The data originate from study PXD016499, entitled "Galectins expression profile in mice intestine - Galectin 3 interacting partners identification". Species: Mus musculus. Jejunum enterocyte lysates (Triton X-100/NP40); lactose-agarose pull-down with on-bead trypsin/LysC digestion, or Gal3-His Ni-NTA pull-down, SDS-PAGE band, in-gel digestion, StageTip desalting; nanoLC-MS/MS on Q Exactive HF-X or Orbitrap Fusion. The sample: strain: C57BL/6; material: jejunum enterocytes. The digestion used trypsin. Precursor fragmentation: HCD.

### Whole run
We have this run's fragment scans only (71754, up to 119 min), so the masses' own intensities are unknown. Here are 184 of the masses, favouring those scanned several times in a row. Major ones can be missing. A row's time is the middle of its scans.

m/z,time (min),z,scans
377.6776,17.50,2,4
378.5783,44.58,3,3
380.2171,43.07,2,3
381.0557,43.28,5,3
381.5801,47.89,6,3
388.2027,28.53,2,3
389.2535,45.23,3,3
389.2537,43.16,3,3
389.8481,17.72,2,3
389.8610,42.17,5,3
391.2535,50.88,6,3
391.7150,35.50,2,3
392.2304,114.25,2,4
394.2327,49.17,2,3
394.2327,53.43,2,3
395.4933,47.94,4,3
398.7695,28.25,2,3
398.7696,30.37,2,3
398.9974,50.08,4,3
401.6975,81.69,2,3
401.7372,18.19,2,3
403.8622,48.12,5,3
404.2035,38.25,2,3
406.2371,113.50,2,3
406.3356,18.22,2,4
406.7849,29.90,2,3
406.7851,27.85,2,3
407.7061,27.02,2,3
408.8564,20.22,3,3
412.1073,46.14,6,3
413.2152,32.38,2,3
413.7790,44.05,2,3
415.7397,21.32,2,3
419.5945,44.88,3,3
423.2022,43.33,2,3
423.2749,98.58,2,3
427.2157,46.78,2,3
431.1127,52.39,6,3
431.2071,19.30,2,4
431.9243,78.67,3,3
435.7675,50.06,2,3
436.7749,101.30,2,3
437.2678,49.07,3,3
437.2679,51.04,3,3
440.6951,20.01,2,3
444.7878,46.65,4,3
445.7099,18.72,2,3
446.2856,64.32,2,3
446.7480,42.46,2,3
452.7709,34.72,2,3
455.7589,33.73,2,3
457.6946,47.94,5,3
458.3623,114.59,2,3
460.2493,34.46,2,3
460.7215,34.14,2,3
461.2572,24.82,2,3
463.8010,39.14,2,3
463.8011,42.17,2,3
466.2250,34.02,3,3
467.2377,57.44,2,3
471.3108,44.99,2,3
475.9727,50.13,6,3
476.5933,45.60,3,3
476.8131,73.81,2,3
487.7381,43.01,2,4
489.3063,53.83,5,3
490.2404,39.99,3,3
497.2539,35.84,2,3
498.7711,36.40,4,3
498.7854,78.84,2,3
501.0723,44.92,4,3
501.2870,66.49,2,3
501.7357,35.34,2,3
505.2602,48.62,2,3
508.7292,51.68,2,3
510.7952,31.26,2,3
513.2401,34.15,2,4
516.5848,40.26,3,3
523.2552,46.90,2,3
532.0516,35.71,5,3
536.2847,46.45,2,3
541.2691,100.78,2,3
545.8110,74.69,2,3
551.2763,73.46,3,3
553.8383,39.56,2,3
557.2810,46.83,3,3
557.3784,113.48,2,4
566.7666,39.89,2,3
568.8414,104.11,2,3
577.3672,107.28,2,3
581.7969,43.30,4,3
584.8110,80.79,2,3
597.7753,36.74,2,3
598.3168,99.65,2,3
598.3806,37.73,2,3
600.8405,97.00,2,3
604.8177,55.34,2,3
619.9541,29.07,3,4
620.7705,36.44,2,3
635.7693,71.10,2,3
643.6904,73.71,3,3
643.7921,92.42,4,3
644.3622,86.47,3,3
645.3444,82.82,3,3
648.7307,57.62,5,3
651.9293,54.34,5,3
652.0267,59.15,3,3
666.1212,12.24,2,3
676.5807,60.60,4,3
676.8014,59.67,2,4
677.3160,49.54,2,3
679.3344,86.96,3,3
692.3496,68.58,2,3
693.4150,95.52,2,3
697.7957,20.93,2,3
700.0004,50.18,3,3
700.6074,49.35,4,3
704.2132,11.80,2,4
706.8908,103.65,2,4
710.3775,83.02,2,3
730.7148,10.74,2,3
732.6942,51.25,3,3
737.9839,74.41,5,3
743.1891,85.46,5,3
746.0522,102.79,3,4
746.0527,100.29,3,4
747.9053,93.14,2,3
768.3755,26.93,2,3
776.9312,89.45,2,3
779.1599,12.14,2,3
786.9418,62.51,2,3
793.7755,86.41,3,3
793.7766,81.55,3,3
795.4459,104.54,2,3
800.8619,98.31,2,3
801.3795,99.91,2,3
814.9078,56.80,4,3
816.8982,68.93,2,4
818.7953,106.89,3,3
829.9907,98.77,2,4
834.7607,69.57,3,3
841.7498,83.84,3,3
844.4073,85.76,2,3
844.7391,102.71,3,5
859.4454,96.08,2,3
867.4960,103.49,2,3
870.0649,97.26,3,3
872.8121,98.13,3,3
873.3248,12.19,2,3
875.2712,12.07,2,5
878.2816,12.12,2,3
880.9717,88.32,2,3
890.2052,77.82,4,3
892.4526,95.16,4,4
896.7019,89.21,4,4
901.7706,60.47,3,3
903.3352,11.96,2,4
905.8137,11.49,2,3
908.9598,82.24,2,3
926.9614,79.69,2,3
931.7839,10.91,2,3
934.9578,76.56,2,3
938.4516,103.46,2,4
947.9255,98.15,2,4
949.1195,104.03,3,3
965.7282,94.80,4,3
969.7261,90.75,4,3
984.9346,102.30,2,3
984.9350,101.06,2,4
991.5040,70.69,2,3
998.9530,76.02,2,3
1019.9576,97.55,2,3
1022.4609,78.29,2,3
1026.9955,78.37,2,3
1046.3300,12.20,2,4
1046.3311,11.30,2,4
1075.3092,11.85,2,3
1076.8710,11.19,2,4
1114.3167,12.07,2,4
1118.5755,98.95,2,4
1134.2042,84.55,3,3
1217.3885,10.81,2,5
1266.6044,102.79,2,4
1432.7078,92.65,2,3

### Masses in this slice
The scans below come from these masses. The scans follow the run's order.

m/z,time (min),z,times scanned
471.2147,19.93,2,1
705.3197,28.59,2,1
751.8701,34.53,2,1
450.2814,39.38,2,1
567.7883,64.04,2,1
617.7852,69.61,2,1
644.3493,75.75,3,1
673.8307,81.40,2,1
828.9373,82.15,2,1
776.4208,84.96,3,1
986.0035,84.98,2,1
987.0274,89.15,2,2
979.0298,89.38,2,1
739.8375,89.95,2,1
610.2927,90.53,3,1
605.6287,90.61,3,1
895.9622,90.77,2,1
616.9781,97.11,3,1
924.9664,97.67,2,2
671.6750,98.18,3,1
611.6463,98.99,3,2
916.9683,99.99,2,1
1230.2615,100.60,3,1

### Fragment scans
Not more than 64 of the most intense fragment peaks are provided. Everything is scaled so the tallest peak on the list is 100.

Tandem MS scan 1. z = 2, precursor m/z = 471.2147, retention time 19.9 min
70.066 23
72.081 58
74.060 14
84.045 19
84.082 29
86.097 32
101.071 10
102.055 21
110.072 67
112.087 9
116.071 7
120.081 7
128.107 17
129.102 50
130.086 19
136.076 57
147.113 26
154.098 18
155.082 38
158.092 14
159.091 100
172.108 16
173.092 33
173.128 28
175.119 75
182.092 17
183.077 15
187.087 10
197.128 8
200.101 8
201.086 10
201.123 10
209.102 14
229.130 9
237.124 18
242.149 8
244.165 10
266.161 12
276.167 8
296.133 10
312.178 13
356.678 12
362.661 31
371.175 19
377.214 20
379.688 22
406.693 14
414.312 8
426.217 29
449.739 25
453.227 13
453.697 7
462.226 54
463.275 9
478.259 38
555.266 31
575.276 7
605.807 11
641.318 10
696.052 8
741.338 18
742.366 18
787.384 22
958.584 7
Putative IDs:
* EAWENHR | 99%
Fragment matches:
m/z 84.05: immonium E-18
m/z 102.06: a1
m/z 110.07: immonium H
m/z 112.09: immonium R-17
m/z 158.09: y1-17
m/z 159.09: immonium W
m/z 173.09: a2
m/z 175.12: y1
m/z 183.08: b2-18
m/z 201.09: b2
m/z 312.18: y2
m/z 362.66: y5-17^2+
m/z 371.18: y5^2+
m/z 406.69: y6^2+
m/z 426.22: y3
m/z 555.27: y4
m/z 741.34: y5

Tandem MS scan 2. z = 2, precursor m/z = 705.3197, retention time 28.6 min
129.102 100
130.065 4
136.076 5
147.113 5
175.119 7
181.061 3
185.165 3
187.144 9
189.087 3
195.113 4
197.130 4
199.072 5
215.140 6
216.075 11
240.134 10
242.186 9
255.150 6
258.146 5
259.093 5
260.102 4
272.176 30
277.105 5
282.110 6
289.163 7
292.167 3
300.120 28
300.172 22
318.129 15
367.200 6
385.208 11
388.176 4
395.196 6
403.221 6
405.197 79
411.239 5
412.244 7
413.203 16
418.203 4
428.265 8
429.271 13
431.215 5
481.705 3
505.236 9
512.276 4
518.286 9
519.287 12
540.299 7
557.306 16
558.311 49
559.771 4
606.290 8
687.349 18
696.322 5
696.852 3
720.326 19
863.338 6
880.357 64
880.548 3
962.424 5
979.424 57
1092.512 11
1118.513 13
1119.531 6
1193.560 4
Putative IDs:
* ESTIVC[Carbamidomethyl]NTSEGGR | 99%
Fragment matches:
m/z 175.12: y1
m/z 189.09: a2
m/z 199.07: b2-18
m/z 289.16: y3
m/z 300.12: b3-18
m/z 318.13: b3
m/z 403.22: a4
m/z 413.20: b4-18
m/z 418.20: y4
m/z 431.22: b4
m/z 481.71: y9-17^2+
m/z 505.24: y5
m/z 512.28: b5-18
m/z 606.29: y6
m/z 696.32: prec-18^2+
m/z 720.33: y7
m/z 863.34: y8-17
m/z 880.36: y8
m/z 979.42: y9
m/z 1092.51: y10
m/z 1193.56: y11

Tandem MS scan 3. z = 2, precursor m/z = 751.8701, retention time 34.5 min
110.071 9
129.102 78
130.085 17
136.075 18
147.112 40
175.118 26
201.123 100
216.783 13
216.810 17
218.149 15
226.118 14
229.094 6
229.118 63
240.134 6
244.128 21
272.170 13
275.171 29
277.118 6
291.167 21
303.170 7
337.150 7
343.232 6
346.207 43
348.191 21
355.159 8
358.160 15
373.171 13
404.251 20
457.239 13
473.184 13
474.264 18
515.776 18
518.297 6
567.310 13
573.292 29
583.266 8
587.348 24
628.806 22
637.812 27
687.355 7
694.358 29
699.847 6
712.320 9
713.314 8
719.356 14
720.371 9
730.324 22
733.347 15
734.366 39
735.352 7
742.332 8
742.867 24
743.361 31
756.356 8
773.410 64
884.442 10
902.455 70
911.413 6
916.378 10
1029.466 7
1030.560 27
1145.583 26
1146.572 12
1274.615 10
Putative IDs:
* DLEDKEGEIQAGAK | 99%
Fragment matches:
m/z 129.10: y1-18
m/z 130.09: y1-17
m/z 147.11: y1
m/z 201.12: a2
m/z 218.15: y2
m/z 229.12: b2
m/z 244.13: internal DK
m/z 275.17: y3
m/z 346.21: y4
m/z 355.16: internal EDK-18
m/z 358.16: b3
m/z 373.17: internal EDK
m/z 457.24: y5-17
m/z 473.18: b4
m/z 474.26: y5
m/z 515.78: y10^2+
m/z 573.29: y11^2+
m/z 583.27: b5-18
m/z 587.35: y6
m/z 628.81: y12-18^2+
m/z 637.81: y12^2+
m/z 694.36: y13^2+
m/z 712.32: b6-18
m/z 730.32: b6
m/z 742.87: prec-18^2+
m/z 743.36: prec-17^2+
m/z 773.41: y8
m/z 884.44: y9-18
m/z 902.46: y9
m/z 916.38: b8
m/z 1029.47: b9
m/z 1030.56: y10
m/z 1145.58: y11
m/z 1274.62: y12

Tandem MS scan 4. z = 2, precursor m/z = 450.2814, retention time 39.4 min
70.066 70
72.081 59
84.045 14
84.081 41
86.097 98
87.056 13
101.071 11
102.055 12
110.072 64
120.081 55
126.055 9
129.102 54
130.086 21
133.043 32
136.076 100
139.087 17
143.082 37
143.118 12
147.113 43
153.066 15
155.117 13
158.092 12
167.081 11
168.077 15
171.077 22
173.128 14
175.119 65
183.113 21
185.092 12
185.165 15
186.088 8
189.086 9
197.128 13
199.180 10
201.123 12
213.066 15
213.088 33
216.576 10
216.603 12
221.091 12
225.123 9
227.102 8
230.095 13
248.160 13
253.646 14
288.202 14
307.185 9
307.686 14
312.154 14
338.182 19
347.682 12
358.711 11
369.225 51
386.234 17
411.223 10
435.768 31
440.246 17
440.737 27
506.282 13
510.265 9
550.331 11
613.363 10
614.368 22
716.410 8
Putative IDs:
* KPDVISIK | 85%
Fragment matches:
m/z 70.07: immonium P
m/z 72.08: immonium V
m/z 84.08: immonium K-17
m/z 86.10: immonium L/I
m/z 129.10: y1-18
m/z 130.09: y1-17
m/z 147.11: y1
m/z 312.15: internal PDV
m/z 386.23: y7^2+
m/z 440.25: b4

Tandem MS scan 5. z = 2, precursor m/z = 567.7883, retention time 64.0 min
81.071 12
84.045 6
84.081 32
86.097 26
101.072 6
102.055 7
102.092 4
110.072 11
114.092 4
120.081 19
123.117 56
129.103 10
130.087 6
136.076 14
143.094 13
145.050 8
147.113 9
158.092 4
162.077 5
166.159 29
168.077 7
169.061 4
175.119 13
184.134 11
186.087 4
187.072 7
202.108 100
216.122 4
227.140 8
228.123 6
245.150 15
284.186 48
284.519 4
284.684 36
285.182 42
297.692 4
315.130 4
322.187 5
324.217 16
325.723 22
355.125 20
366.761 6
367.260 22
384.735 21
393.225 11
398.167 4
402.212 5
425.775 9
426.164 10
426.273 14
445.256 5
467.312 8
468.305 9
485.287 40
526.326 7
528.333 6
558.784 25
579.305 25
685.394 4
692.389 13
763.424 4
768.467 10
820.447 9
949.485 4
Putative IDs:
* QGEGAIWAFR | 99%
Fragment matches:
m/z 84.05: immonium E-18
m/z 86.10: immonium L/I
m/z 101.07: a1
m/z 102.06: immonium E
m/z 120.08: immonium F
m/z 158.09: a2
m/z 168.08: b2-18
m/z 169.06: b2-17
m/z 175.12: y1
m/z 186.09: b2
m/z 315.13: b3
m/z 322.19: y2
m/z 355.13: b4-17
m/z 393.23: y3
m/z 402.21: y7-17^2+
m/z 426.16: b5-17
m/z 558.78: prec-18^2+
m/z 579.31: y4
m/z 692.39: y5
m/z 763.42: y6
m/z 820.45: y7
m/z 949.49: y8

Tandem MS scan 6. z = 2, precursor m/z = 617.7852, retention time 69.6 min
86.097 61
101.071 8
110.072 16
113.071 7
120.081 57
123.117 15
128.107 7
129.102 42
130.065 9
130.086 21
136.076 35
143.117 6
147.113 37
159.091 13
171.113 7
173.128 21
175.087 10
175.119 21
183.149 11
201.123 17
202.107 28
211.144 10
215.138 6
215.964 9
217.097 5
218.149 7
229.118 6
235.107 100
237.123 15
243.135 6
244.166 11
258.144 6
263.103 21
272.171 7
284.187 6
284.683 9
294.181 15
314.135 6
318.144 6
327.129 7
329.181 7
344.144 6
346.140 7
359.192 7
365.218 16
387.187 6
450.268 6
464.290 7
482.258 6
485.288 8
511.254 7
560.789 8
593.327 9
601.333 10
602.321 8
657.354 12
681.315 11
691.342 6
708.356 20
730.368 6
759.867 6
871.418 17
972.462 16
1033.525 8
Putative IDs:
* DFTYDEVAFK | 99%
Fragment matches:
m/z 120.08: immonium F
m/z 129.10: y1-18
m/z 130.09: y1-17
m/z 136.08: immonium Y
m/z 143.12: internal VA-28
m/z 147.11: y1
m/z 171.11: internal VA
m/z 201.12: internal EV-28
m/z 229.12: internal EV
m/z 235.11: a2
m/z 263.10: b2
m/z 294.18: y2
m/z 344.14: internal DEV
m/z 346.14: b3-18
m/z 365.22: y3
m/z 464.29: y4
m/z 593.33: y5
m/z 708.36: y6
m/z 871.42: y7
m/z 972.46: y8

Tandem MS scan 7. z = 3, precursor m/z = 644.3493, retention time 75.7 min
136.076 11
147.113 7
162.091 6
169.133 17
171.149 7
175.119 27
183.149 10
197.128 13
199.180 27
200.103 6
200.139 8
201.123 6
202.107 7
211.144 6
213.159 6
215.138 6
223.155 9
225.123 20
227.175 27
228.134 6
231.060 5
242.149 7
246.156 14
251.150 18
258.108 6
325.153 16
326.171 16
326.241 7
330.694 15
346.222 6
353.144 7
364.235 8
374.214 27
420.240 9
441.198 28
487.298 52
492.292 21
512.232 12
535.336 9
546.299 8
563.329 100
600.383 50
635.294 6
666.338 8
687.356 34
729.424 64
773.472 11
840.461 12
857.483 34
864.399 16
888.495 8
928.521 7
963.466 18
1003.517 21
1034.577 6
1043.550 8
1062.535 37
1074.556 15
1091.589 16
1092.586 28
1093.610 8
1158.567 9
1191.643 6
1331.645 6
Putative IDs:
* HLLQAPLDDAQEILQAR | 99%
Fragment matches:
m/z 175.12: y1
m/z 183.15: internal PL-28
m/z 199.18: internal LL-28
m/z 200.10: internal QA
m/z 211.14: internal PL
m/z 223.16: a2
m/z 227.18: internal LL
m/z 231.06: internal DD
m/z 242.15: internal LQ
m/z 246.16: y2
m/z 251.15: b2
m/z 258.11: internal QE
m/z 326.17: internal PLD
m/z 330.69: b6^2+
m/z 346.22: b3-18
m/z 364.24: b3
m/z 374.21: y3
m/z 420.24: y7-18^2+
m/z 441.20: internal PLDD
m/z 487.30: y4
m/z 492.29: b4
m/z 512.23: internal PLDDA
m/z 535.34: a5
m/z 546.30: b5-17
m/z 563.33: b5
m/z 600.38: y5
m/z 666.34: b12^2+
m/z 729.42: y6
m/z 773.47: b7
m/z 840.46: y7-17
m/z 857.48: y7
m/z 888.50: b8
m/z 928.52: y8
m/z 1003.52: b9
m/z 1043.55: y9
m/z 1074.56: b10
m/z 1158.57: y10
m/z 1331.65: b12

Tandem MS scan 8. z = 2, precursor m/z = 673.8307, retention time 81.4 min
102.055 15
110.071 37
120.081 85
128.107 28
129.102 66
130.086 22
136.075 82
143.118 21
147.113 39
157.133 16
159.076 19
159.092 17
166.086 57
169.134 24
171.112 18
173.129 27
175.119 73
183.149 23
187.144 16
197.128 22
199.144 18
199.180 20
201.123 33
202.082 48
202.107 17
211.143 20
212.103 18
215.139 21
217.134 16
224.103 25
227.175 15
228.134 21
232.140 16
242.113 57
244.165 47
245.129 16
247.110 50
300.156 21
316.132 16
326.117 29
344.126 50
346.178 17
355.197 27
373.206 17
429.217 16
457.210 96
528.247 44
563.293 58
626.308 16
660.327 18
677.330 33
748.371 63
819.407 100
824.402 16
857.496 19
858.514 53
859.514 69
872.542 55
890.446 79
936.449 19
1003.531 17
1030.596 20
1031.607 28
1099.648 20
Putative IDs:
* C[Pyro-carbamidomethyl]SILAAANPAYGR | 70%
Fragment matches:
m/z 136.08: immonium Y
m/z 175.12: y1
m/z 232.14: y2
m/z 316.13: a3
m/z 326.12: b3-18
m/z 344.13: b3
m/z 429.22: a4
m/z 457.21: b4
m/z 528.25: b5
m/z 563.29: y5
m/z 677.33: y6
m/z 748.37: y7
m/z 819.41: y8
m/z 890.45: y9
m/z 1003.53: y10

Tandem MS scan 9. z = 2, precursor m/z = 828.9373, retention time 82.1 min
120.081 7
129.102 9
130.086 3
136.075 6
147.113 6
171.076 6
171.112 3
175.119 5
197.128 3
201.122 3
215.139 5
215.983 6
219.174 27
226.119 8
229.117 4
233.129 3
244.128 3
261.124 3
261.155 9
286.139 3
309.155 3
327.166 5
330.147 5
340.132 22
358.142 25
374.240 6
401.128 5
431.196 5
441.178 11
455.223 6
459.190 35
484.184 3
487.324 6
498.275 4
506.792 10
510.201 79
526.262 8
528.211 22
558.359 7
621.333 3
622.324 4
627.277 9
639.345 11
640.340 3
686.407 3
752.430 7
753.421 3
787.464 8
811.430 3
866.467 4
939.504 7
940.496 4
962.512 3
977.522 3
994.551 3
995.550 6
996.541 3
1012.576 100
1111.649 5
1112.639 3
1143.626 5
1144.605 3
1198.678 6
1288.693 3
Putative IDs:
* C[Pyro-carbamidomethyl]TLTSVPQTQALLNK | 70%
Fragment matches:
m/z 129.10: y1-18
m/z 130.09: y1-17
m/z 147.11: y1
m/z 197.13: internal VP
m/z 215.14: internal TL
m/z 226.12: internal PQ
m/z 244.13: y2-17
m/z 261.16: y2
m/z 309.16: internal PQT-18
m/z 327.17: internal PQT
m/z 330.15: a3
m/z 340.13: b3-18
m/z 358.14: b3
m/z 374.24: y3
m/z 431.20: a4
m/z 441.18: b4-18
m/z 455.22: internal PQTQ
m/z 459.19: b4
m/z 487.32: y4
m/z 498.28: y9-17^2+
m/z 506.79: y9^2+
m/z 526.26: internal PQTQA
m/z 528.21: b5-18
m/z 558.36: y5
m/z 627.28: b6-18
m/z 639.35: internal PQTQAL
m/z 787.46: y7
m/z 995.55: y9-17
m/z 1012.58: y9
m/z 1111.65: y10
m/z 1198.68: y11

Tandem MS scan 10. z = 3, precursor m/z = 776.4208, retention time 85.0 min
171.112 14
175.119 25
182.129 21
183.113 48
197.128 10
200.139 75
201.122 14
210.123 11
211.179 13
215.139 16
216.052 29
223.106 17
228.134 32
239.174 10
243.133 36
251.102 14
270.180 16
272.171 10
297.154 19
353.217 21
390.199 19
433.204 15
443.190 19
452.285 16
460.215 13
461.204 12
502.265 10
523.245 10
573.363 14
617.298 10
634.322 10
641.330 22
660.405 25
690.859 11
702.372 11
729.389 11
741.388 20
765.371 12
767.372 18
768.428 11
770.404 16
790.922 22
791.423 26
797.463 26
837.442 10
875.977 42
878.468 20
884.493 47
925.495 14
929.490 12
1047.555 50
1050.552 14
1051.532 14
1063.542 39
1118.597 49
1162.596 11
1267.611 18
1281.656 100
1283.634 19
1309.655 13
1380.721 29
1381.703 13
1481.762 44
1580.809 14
Putative IDs:
* QVSYVGLVTVYAYSHSVSLVR | 99%
Fragment matches:
m/z 171.11: internal GL
m/z 175.12: y1
m/z 183.11: internal VT-18
m/z 200.14: a2
m/z 201.12: internal VT
m/z 210.12: b2-18
m/z 223.11: internal SY-28
m/z 228.13: b2
m/z 251.10: internal SY
m/z 270.18: internal VGL
m/z 297.15: b3-18
m/z 460.22: b4-18
m/z 461.20: b4-17
m/z 573.36: y5
m/z 617.30: b6-17
m/z 634.32: b6
m/z 641.33: y11^2+
m/z 660.41: y6
m/z 690.86: y12^2+
m/z 729.39: b7-18
m/z 741.39: y13^2+
m/z 770.40: prec-18^3+
m/z 790.92: y14^2+
m/z 791.42: y14^2+ 13C
m/z 797.46: y7
m/z 875.98: y16^2+
m/z 884.49: y8
m/z 1047.56: y9
m/z 1050.55: y19^2+
m/z 1118.60: y10
m/z 1281.66: y11
m/z 1380.72: y12
m/z 1481.76: y13

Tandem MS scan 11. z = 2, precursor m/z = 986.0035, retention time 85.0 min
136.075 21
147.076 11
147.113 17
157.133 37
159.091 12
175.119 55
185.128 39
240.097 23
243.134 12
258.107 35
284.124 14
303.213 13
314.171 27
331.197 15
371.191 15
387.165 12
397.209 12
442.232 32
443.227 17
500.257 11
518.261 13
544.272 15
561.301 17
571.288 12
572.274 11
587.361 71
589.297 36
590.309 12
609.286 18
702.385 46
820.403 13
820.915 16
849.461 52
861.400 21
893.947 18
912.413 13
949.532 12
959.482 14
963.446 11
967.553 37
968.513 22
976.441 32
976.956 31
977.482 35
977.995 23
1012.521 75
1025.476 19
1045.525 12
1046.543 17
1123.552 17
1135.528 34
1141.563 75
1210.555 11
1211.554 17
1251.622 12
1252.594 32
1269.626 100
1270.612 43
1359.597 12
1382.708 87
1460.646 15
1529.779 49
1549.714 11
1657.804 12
Putative IDs:
* ALEQFLQEYFDGNLKR | 99%
Fragment matches:
m/z 136.08: immonium Y
m/z 157.13: a2
m/z 175.12: y1
m/z 185.13: b2
m/z 240.10: internal EQ-18
m/z 243.13: internal LE
m/z 258.11: internal EQ
m/z 303.21: y2
m/z 314.17: b3
m/z 371.19: internal LEQ
m/z 442.23: b4
m/z 518.26: internal LEQF
m/z 561.30: a5
m/z 571.29: y9^2+
m/z 572.27: b5-17
m/z 587.36: y5
m/z 589.30: b5
m/z 702.39: b6
m/z 820.40: y13-18^2+
m/z 820.92: y13-17^2+
m/z 849.46: y7
m/z 893.95: y14^2+
m/z 959.48: b8
m/z 977.48: prec-17^2+
m/z 1012.52: y8
m/z 1123.55: y9-18
m/z 1141.56: y9
m/z 1251.62: b10-18
m/z 1252.59: b10-17
m/z 1269.63: b10
m/z 1382.71: y11
m/z 1529.78: y12
m/z 1657.80: y13

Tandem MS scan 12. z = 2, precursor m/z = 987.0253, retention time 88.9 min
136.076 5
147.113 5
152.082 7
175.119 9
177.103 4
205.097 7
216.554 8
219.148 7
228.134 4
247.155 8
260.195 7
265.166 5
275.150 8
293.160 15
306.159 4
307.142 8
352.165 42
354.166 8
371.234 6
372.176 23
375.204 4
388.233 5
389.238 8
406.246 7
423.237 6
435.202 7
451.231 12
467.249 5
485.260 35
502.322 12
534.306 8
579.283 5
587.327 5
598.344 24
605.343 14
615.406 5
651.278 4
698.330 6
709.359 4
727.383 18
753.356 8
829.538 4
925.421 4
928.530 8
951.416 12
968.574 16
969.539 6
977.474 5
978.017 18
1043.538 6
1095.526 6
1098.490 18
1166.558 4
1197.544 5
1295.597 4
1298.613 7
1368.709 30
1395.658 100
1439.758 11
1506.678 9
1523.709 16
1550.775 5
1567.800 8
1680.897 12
Putative IDs:
* [Acetyl]-HLLQAPLDDAQEILQAR | 30%
Fragment matches:
m/z 152.08: a1
m/z 175.12: y1
m/z 265.17: a2
m/z 275.15: b2-18
m/z 293.16: b2
m/z 388.23: b3-18
m/z 406.25: b3
m/z 534.31: b4
m/z 587.33: b5-18
m/z 605.34: b5
m/z 928.53: y8
m/z 978.02: prec-18^2+
m/z 1043.54: y9
m/z 1368.71: y12
m/z 1439.76: y13
m/z 1550.78: y14-17
m/z 1567.80: y14
m/z 1680.90: y15

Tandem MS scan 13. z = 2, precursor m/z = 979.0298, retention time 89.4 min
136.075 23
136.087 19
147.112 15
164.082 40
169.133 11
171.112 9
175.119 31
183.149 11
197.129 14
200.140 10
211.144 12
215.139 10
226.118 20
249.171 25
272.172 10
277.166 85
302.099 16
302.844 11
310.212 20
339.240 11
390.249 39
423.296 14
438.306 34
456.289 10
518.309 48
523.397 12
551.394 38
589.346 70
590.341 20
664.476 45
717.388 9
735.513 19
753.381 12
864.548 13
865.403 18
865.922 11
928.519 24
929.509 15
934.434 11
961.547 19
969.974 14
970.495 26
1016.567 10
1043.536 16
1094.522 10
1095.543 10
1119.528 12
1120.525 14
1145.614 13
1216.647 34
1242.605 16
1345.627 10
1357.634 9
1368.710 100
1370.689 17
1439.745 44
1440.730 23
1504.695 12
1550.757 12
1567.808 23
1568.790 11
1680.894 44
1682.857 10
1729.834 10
Compared with scan 7, the neutral mass is about 26.02 Da heavier. Shared peaks include that scan's y1 and y8. Moved by the same mass: scan 7's b2 to 277.17, b3 to 390.25, b4 to 518.31, b5 to 589.35.
Putative IDs:
* [Delta:H(2)C(2)]-HLLQAPLDDAQEILQAR | 85%
Fragment matches:
m/z 136.09: a1
m/z 164.08: b1
m/z 175.12: y1
m/z 183.15: internal PL-28
m/z 211.14: internal PL
m/z 249.17: a2
m/z 277.17: b2
m/z 302.10: internal DDA
m/z 390.25: b3
m/z 518.31: b4
m/z 589.35: b5
m/z 928.52: y8
m/z 1368.71: y12
m/z 1439.75: y13
m/z 1567.81: y14
m/z 1680.89: y15

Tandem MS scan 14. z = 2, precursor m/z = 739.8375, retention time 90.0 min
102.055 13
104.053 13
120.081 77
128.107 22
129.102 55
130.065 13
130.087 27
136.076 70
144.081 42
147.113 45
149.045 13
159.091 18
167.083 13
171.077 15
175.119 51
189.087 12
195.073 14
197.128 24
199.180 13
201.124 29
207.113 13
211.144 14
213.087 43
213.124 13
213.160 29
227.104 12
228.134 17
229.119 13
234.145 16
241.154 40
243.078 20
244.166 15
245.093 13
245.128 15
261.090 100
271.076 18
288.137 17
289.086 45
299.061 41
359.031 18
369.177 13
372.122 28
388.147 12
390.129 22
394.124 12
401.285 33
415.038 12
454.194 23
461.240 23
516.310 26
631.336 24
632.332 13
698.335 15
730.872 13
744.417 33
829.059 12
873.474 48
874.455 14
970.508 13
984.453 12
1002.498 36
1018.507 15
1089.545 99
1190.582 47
Putative IDs:
* MEEASGSAGNDRVR | 45%
Fragment matches:
m/z 102.06: immonium E
m/z 104.05: immonium M
m/z 175.12: y1
m/z 243.08: b2-18
m/z 261.09: b2
m/z 372.12: b3-18
m/z 390.13: b3
m/z 874.46: y8
m/z 1018.51: y10
m/z 1089.55: y11

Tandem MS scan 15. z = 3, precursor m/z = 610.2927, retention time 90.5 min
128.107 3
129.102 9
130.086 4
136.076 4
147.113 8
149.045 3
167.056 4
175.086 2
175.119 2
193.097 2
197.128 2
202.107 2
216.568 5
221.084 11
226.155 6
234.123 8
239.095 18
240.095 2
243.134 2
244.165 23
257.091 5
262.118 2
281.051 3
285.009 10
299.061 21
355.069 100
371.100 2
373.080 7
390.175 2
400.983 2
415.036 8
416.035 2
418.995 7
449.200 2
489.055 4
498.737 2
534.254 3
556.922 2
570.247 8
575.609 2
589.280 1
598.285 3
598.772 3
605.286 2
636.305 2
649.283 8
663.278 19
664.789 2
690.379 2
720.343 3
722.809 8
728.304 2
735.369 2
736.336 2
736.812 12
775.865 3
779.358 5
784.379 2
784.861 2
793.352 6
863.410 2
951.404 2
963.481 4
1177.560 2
Putative IDs:
* NFQMIPGVVDGEFLPK with a calcium ion in place of two protons (+37.947 Da); the site is not settled | 40%
Fragment matches:
m/z 129.10: y1-18
m/z 130.09: y1-17
m/z 147.11: y1
m/z 226.16: y2-18
m/z 234.12: a2
m/z 244.17: y2
m/z 262.12: b2
m/z 390.18: b3
m/z 589.28: y11-18^2+
m/z 598.29: y11^2+
m/z 690.38: y6
m/z 720.34: y13^2+
m/z 775.87: y14-17^2+
m/z 784.38: y14^2+
m/z 1177.56: y11-18

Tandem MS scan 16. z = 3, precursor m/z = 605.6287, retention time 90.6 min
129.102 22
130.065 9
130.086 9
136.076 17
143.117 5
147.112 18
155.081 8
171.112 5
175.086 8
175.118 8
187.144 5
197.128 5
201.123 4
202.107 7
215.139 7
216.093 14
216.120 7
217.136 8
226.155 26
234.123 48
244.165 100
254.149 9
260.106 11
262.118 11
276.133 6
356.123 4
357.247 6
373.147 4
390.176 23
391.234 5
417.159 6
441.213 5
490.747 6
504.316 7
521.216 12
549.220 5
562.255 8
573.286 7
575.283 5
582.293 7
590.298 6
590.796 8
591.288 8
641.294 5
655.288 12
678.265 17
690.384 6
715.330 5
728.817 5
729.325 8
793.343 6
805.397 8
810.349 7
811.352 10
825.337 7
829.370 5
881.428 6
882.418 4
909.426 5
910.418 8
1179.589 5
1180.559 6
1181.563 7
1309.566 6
Putative IDs:
* NFQMIPGVVDGEFLPK, carrying an aluminium ion in place of three protons (+23.958 Da) at an undetermined site | 90%
Fragment matches:
m/z 129.10: y1-18
m/z 130.09: y1-17
m/z 147.11: y1
m/z 155.08: internal PG
m/z 226.16: y2-18
m/z 234.12: a2
m/z 244.17: y2
m/z 254.15: internal PGV
m/z 260.11: internal QM
m/z 262.12: b2
m/z 276.13: internal FQ
m/z 357.25: y3
m/z 373.15: b3-17
m/z 390.18: b3
m/z 504.32: y4
m/z 521.22: b4
m/z 549.22: internal PGVVD[Cation:Al]G
m/z 591.29: y11^2+
m/z 690.38: y6
m/z 811.35: y7-18
m/z 829.37: y7
m/z 910.42: y8-18

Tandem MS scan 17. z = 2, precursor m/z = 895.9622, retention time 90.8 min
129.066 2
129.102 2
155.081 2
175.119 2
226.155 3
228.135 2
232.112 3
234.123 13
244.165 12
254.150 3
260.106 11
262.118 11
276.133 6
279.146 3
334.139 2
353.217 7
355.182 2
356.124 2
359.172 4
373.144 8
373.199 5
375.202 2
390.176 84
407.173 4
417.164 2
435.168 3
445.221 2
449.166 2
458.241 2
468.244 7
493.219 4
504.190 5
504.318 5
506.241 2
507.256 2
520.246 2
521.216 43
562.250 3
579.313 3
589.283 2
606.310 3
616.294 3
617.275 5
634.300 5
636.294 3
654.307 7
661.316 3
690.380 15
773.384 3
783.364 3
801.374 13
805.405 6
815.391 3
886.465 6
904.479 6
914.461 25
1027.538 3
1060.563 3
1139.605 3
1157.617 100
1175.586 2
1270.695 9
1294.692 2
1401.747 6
Against scan 16, this peptide measures about 23.95 Da lighter. Recurring here: scan 16's b2, b3, b4, y2, y4 and y6. Moved by the same mass, divided by the ion's charge: that scan's y7 to 805.41, y11^2+ to 579.31.
Putative IDs:
* NFQMIPGVVDGEFLPK | 99%
Fragment matches:
m/z 129.10: y1-18
m/z 155.08: internal PG
m/z 226.16: y2-18
m/z 232.11: internal QM-28
m/z 234.12: a2
m/z 244.17: y2
m/z 254.15: internal PGV
m/z 260.11: internal QM
m/z 262.12: b2
m/z 276.13: internal FQ
m/z 334.14: internal GEF
m/z 353.22: internal PGVV
m/z 390.18: b3
m/z 407.17: internal FQM
m/z 449.17: internal DGEF
m/z 468.24: internal PGVVD
m/z 493.22: a4
m/z 504.19: b4-17
m/z 504.32: y4
m/z 521.22: b4
m/z 579.31: y11^2+
m/z 616.29: b5-18
m/z 617.28: b5-17
m/z 634.30: b5
m/z 690.38: y6
m/z 805.41: y7
m/z 886.47: y8-18
m/z 904.48: y8
m/z 1060.56: y10
m/z 1139.61: y11-18
m/z 1157.62: y11
m/z 1270.70: y12
m/z 1401.75: y13

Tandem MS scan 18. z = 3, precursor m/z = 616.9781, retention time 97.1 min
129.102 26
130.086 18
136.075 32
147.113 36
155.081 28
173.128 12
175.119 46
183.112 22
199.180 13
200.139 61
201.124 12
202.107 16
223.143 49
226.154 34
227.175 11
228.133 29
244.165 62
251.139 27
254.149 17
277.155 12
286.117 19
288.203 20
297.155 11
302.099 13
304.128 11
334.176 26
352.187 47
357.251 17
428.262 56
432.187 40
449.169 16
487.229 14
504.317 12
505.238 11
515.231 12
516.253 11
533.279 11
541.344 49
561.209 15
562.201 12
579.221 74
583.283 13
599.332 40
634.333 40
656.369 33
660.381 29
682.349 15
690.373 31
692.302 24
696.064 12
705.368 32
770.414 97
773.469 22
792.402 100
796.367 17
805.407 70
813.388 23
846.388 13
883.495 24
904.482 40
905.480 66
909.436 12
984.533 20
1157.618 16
Against scan 17, this peptide measures about 58.00 Da heavier. The peaks in common include scan 17's y2, y4, y7, y8 and y11. Shifted by that mass: that scan's b4 to 579.22, b5 to 692.30.
Putative IDs:
* [Acetyl]-NFQM[Oxidation]IPGVVDGEFLPK | 85%
Fragment matches:
m/z 129.10: y1-18
m/z 130.09: y1-17
m/z 147.11: y1
m/z 226.15: y2-18
m/z 244.17: y2
m/z 254.15: internal PGV
m/z 286.12: b2-18
m/z 302.10: internal DGE
m/z 304.13: b2
m/z 357.25: y3
m/z 432.19: b3
m/z 449.17: internal DGEF
m/z 504.32: y4
m/z 561.21: b4-18
m/z 562.20: b4-17
m/z 579.22: b4
m/z 692.30: b5
m/z 805.41: y7
m/z 846.39: b7
m/z 904.48: y8
m/z 1157.62: y11

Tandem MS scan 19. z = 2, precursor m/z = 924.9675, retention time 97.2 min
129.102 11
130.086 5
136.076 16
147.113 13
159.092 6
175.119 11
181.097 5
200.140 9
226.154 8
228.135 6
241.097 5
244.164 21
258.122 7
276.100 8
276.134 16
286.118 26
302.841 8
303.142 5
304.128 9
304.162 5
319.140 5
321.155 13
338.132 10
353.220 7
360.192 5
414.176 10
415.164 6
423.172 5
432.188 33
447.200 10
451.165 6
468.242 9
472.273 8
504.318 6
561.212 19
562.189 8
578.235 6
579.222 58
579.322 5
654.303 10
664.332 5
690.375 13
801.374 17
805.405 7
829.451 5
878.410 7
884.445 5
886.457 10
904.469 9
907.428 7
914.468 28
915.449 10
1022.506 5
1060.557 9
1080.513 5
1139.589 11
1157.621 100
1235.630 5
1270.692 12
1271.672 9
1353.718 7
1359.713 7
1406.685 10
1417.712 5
Same neutral mass as scan 18, at another charge and at about the same time. Recurring here: scan 18's b3, b4, y1, y2, y4, y7, y8 and y11.
Putative IDs:
* [Acetyl]-NFQM[Oxidation]IPGVVDGEFLPK | 70%
Fragment matches:
m/z 129.10: y1-18
m/z 130.09: y1-17
m/z 147.11: y1
m/z 226.15: y2-18
m/z 244.16: y2
m/z 276.10: internal QM[Oxidation]
m/z 276.13: a2
m/z 286.12: b2-18
m/z 304.13: b2
m/z 353.22: internal PGVV
m/z 414.18: b3-18
m/z 415.16: b3-17
m/z 432.19: b3
m/z 468.24: internal PGVVD
m/z 504.32: y4
m/z 561.21: b4-18
m/z 562.19: b4-17
m/z 579.22: b4
m/z 579.32: y11^2+
m/z 690.38: y6
m/z 805.41: y7
m/z 886.46: y8-18
m/z 904.47: y8
m/z 1060.56: y10
m/z 1139.59: y11-18
m/z 1157.62: y11
m/z 1270.69: y12
m/z 1417.71: y13

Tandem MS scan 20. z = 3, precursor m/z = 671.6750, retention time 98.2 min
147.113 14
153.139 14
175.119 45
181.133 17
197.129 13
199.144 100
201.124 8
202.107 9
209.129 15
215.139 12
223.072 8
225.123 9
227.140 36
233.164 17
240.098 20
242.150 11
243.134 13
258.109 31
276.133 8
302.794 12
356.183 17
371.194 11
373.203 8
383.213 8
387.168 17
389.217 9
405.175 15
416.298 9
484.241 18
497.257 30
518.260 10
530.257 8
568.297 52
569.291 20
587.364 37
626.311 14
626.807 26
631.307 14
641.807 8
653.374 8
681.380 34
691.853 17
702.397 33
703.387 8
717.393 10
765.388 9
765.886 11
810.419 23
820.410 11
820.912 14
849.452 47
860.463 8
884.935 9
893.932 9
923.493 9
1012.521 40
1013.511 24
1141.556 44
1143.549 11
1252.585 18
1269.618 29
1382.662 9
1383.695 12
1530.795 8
Relative to scan 11, the neutral mass is about 42.01 Da heavier. The peaks in common include scan 11's y1, y5, y7, y8, y9 and y14^2+. Shifted by that mass: that scan's b2 to 227.14, b3 to 356.18, b4 to 484.24, b5 to 631.31.
Putative IDs:
* [Acetyl]-ALEQFLQEYFDGNLKR | 85%
Fragment matches:
m/z 175.12: y1
m/z 199.14: a2
m/z 209.13: b2-18
m/z 215.14: internal LE-28
m/z 225.12: internal LE-18
m/z 227.14: b2
m/z 240.10: internal EQ-18
m/z 242.15: internal LQ
m/z 243.13: internal LE
m/z 258.11: internal EQ
m/z 276.13: internal QF
m/z 356.18: b3
m/z 371.19: internal LEQ
m/z 387.17: internal EQF-18
m/z 389.22: internal QFL
m/z 405.18: internal EQF
m/z 416.30: y3
m/z 484.24: b4
m/z 518.26: internal LEQF
m/z 587.36: y5
m/z 626.31: y10-18^2+
m/z 626.81: y10-17^2+
m/z 631.31: b5
m/z 691.85: y11^2+
m/z 702.40: y6
m/z 765.39: y12^2+
m/z 765.89: y12^2+ 13C
m/z 820.41: y13-18^2+
m/z 820.91: y13-17^2+
m/z 849.45: y7
m/z 884.94: y14-18^2+
m/z 893.93: y14^2+
m/z 1012.52: y8
m/z 1141.56: y9
m/z 1252.59: y10-17
m/z 1269.62: y10

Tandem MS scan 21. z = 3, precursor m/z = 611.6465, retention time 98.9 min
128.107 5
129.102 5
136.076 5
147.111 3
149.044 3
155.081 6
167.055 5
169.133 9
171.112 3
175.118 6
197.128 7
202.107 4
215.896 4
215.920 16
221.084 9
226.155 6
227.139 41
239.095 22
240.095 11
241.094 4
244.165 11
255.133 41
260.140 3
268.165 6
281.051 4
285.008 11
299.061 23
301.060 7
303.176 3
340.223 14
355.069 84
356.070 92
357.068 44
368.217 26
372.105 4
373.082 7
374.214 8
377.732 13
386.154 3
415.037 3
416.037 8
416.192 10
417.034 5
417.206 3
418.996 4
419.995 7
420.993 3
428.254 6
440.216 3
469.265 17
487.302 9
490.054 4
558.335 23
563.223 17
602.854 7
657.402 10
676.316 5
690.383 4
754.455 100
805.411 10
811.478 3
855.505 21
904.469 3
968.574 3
Putative IDs:
* [Delta:H(2)C(2)]-NFQM[Oxidation]IPGVVDGEFLPK | 40%
Fragment matches:
m/z 129.10: y1-18
m/z 147.11: y1
m/z 226.16: y2-18
m/z 227.14: y2-17
m/z 244.17: y2
m/z 260.14: a2
m/z 340.22: y3-17
m/z 416.19: b3
m/z 563.22: b4
m/z 676.32: b5
m/z 690.38: y6
m/z 805.41: y7
m/z 904.47: y8

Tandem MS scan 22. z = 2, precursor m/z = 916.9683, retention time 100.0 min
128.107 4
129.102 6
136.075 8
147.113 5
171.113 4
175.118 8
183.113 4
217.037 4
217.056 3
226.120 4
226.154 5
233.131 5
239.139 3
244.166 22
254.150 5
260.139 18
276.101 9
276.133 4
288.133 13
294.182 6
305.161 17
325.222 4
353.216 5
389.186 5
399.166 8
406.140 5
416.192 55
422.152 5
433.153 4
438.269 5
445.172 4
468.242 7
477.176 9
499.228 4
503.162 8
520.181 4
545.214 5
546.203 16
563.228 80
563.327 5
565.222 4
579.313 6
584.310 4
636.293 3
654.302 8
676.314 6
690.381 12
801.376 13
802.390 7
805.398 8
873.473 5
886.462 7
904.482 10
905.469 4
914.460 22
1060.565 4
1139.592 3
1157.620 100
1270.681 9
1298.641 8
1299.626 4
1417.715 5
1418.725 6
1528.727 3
Compared with scan 18, this peptide measures about 15.99 Da lighter. Recurring here: scan 18's y1, y2, y8 and y11. Shifted by that mass: that scan's b2 to 288.13, b3 to 416.19, b4 to 563.23, b5 to 676.31.
Putative IDs:
* [Delta:H(2)C(2)]-NFQM[Oxidation]IPGVVDGEFLPK | 85%
Fragment matches:
m/z 129.10: y1-18
m/z 147.11: y1
m/z 226.15: y2-18
m/z 244.17: y2
m/z 254.15: internal PGV
m/z 260.14: a2
m/z 276.10: internal QM[Oxidation]
m/z 276.13: internal FQ
m/z 288.13: b2
m/z 353.22: internal PGVV
m/z 389.19: internal QM[Oxidation]I
m/z 399.17: b3-17
m/z 416.19: b3
m/z 468.24: internal PGVVD
m/z 499.23: b4-64
m/z 545.21: b4-18
m/z 546.20: b4-17
m/z 563.23: b4
m/z 579.31: y11^2+
m/z 676.31: b5
m/z 690.38: y6
m/z 886.46: y8-18
m/z 904.48: y8
m/z 1060.57: y10
m/z 1157.62: y11

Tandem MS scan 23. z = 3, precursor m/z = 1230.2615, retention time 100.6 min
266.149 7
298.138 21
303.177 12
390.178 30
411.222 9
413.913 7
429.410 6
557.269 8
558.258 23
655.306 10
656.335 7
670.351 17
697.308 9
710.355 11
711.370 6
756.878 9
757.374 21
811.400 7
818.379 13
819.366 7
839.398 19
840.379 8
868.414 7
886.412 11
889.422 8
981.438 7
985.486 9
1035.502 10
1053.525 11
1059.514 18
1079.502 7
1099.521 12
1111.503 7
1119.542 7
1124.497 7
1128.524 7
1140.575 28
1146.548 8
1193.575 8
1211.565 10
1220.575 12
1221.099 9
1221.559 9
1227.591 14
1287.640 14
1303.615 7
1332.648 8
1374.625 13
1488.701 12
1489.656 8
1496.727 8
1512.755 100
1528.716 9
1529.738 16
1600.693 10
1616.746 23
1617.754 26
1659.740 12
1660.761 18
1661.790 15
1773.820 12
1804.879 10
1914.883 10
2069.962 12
Putative IDs:
* NQFPPAYAGISEVNQPAELM[Oxidation]PQFSTIEYMIQR picked at isotope +3 | 70%
* NQFPPAYAGISEVN[Deamidated]QPAELM[Oxidation]PQFSTIEYMIQR picked at isotope +2 | 10%
* NQFPPAYAGISEVNQ[Deamidated]PAELM[Oxidation]PQFSTIEYMIQR picked at isotope +2 | 5%
The extra dalton could be deamidation or an isotope peak.
Fragment matches (best match):
m/z 266.15: internal PPA
m/z 298.14: internal PAE
m/z 303.18: y2
m/z 390.18: b3
m/z 411.22: internal PAEL
m/z 557.27: internal PPAYAG
m/z 558.26: internal PAELM[Oxidation]
m/z 655.31: b6
m/z 710.36: y5
m/z 756.88: y12^2+
m/z 757.37: y12^2+ 13C
m/z 818.38: b7
m/z 839.40: y6
m/z 889.42: b8
m/z 1035.50: y17^2+
m/z 1053.53: y8
m/z 1059.51: b10
m/z 1099.52: y18^2+
m/z 1128.52: b11-18
m/z 1140.58: y9
m/z 1146.55: b11
m/z 1287.64: y10
m/z 1488.70: b14
m/z 1512.76: y12
m/z 1616.75: b15
m/z 1617.75: b15 13C
m/z 2069.96: y17

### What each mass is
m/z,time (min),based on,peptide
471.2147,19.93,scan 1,EAWENHR
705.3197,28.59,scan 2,ESTIVC[Carbamidomethyl]NTSEGGR
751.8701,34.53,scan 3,DLEDKEGEIQAGAK
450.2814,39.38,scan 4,KPDVISIK
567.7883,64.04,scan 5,QGEGAIWAFR
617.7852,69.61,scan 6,DFTYDEVAFK
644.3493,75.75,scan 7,HLLQAPLDDAQEILQAR
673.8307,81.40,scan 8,C[Pyro-carbamidomethyl]SILAAANPAYGR (uncertain)
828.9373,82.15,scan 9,C[Pyro-carbamidomethyl]TLTSVPQTQALLNK (uncertain)
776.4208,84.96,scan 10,QVSYVGLVTVYAYSHSVSLVR
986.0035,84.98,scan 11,ALEQFLQEYFDGNLKR
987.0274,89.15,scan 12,[Acetyl]-HLLQAPLDDAQEILQAR (only a guess)
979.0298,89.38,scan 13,[Delta:H(2)C(2)]-HLLQAPLDDAQEILQAR
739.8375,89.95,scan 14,MEEASGSAGNDRVR (only a guess)
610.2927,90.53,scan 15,NFQMIPGVVDGEFLPK with a calcium ion in place of two protons (+37.947 Da); the site is not settled (only a guess)
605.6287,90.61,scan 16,NFQMIPGVVDGEFLPK with an aluminium ion in place of three protons (+23.958 Da) (unlocalised)
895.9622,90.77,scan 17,NFQMIPGVVDGEFLPK
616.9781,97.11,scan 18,[Acetyl]-NFQM[Oxidation]IPGVVDGEFLPK
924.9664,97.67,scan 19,[Acetyl]-NFQM[Oxidation]IPGVVDGEFLPK (uncertain)
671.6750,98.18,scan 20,[Acetyl]-ALEQFLQEYFDGNLKR
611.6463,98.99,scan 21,[Delta:H(2)C(2)]-NFQM[Oxidation]IPGVVDGEFLPK (only a guess)
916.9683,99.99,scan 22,[Delta:H(2)C(2)]-NFQM[Oxidation]IPGVVDGEFLPK
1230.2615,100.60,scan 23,NQFPPAYAGISEVNQPAELM[Oxidation]PQFSTIEYMIQR picked at isotope +3 (uncertain)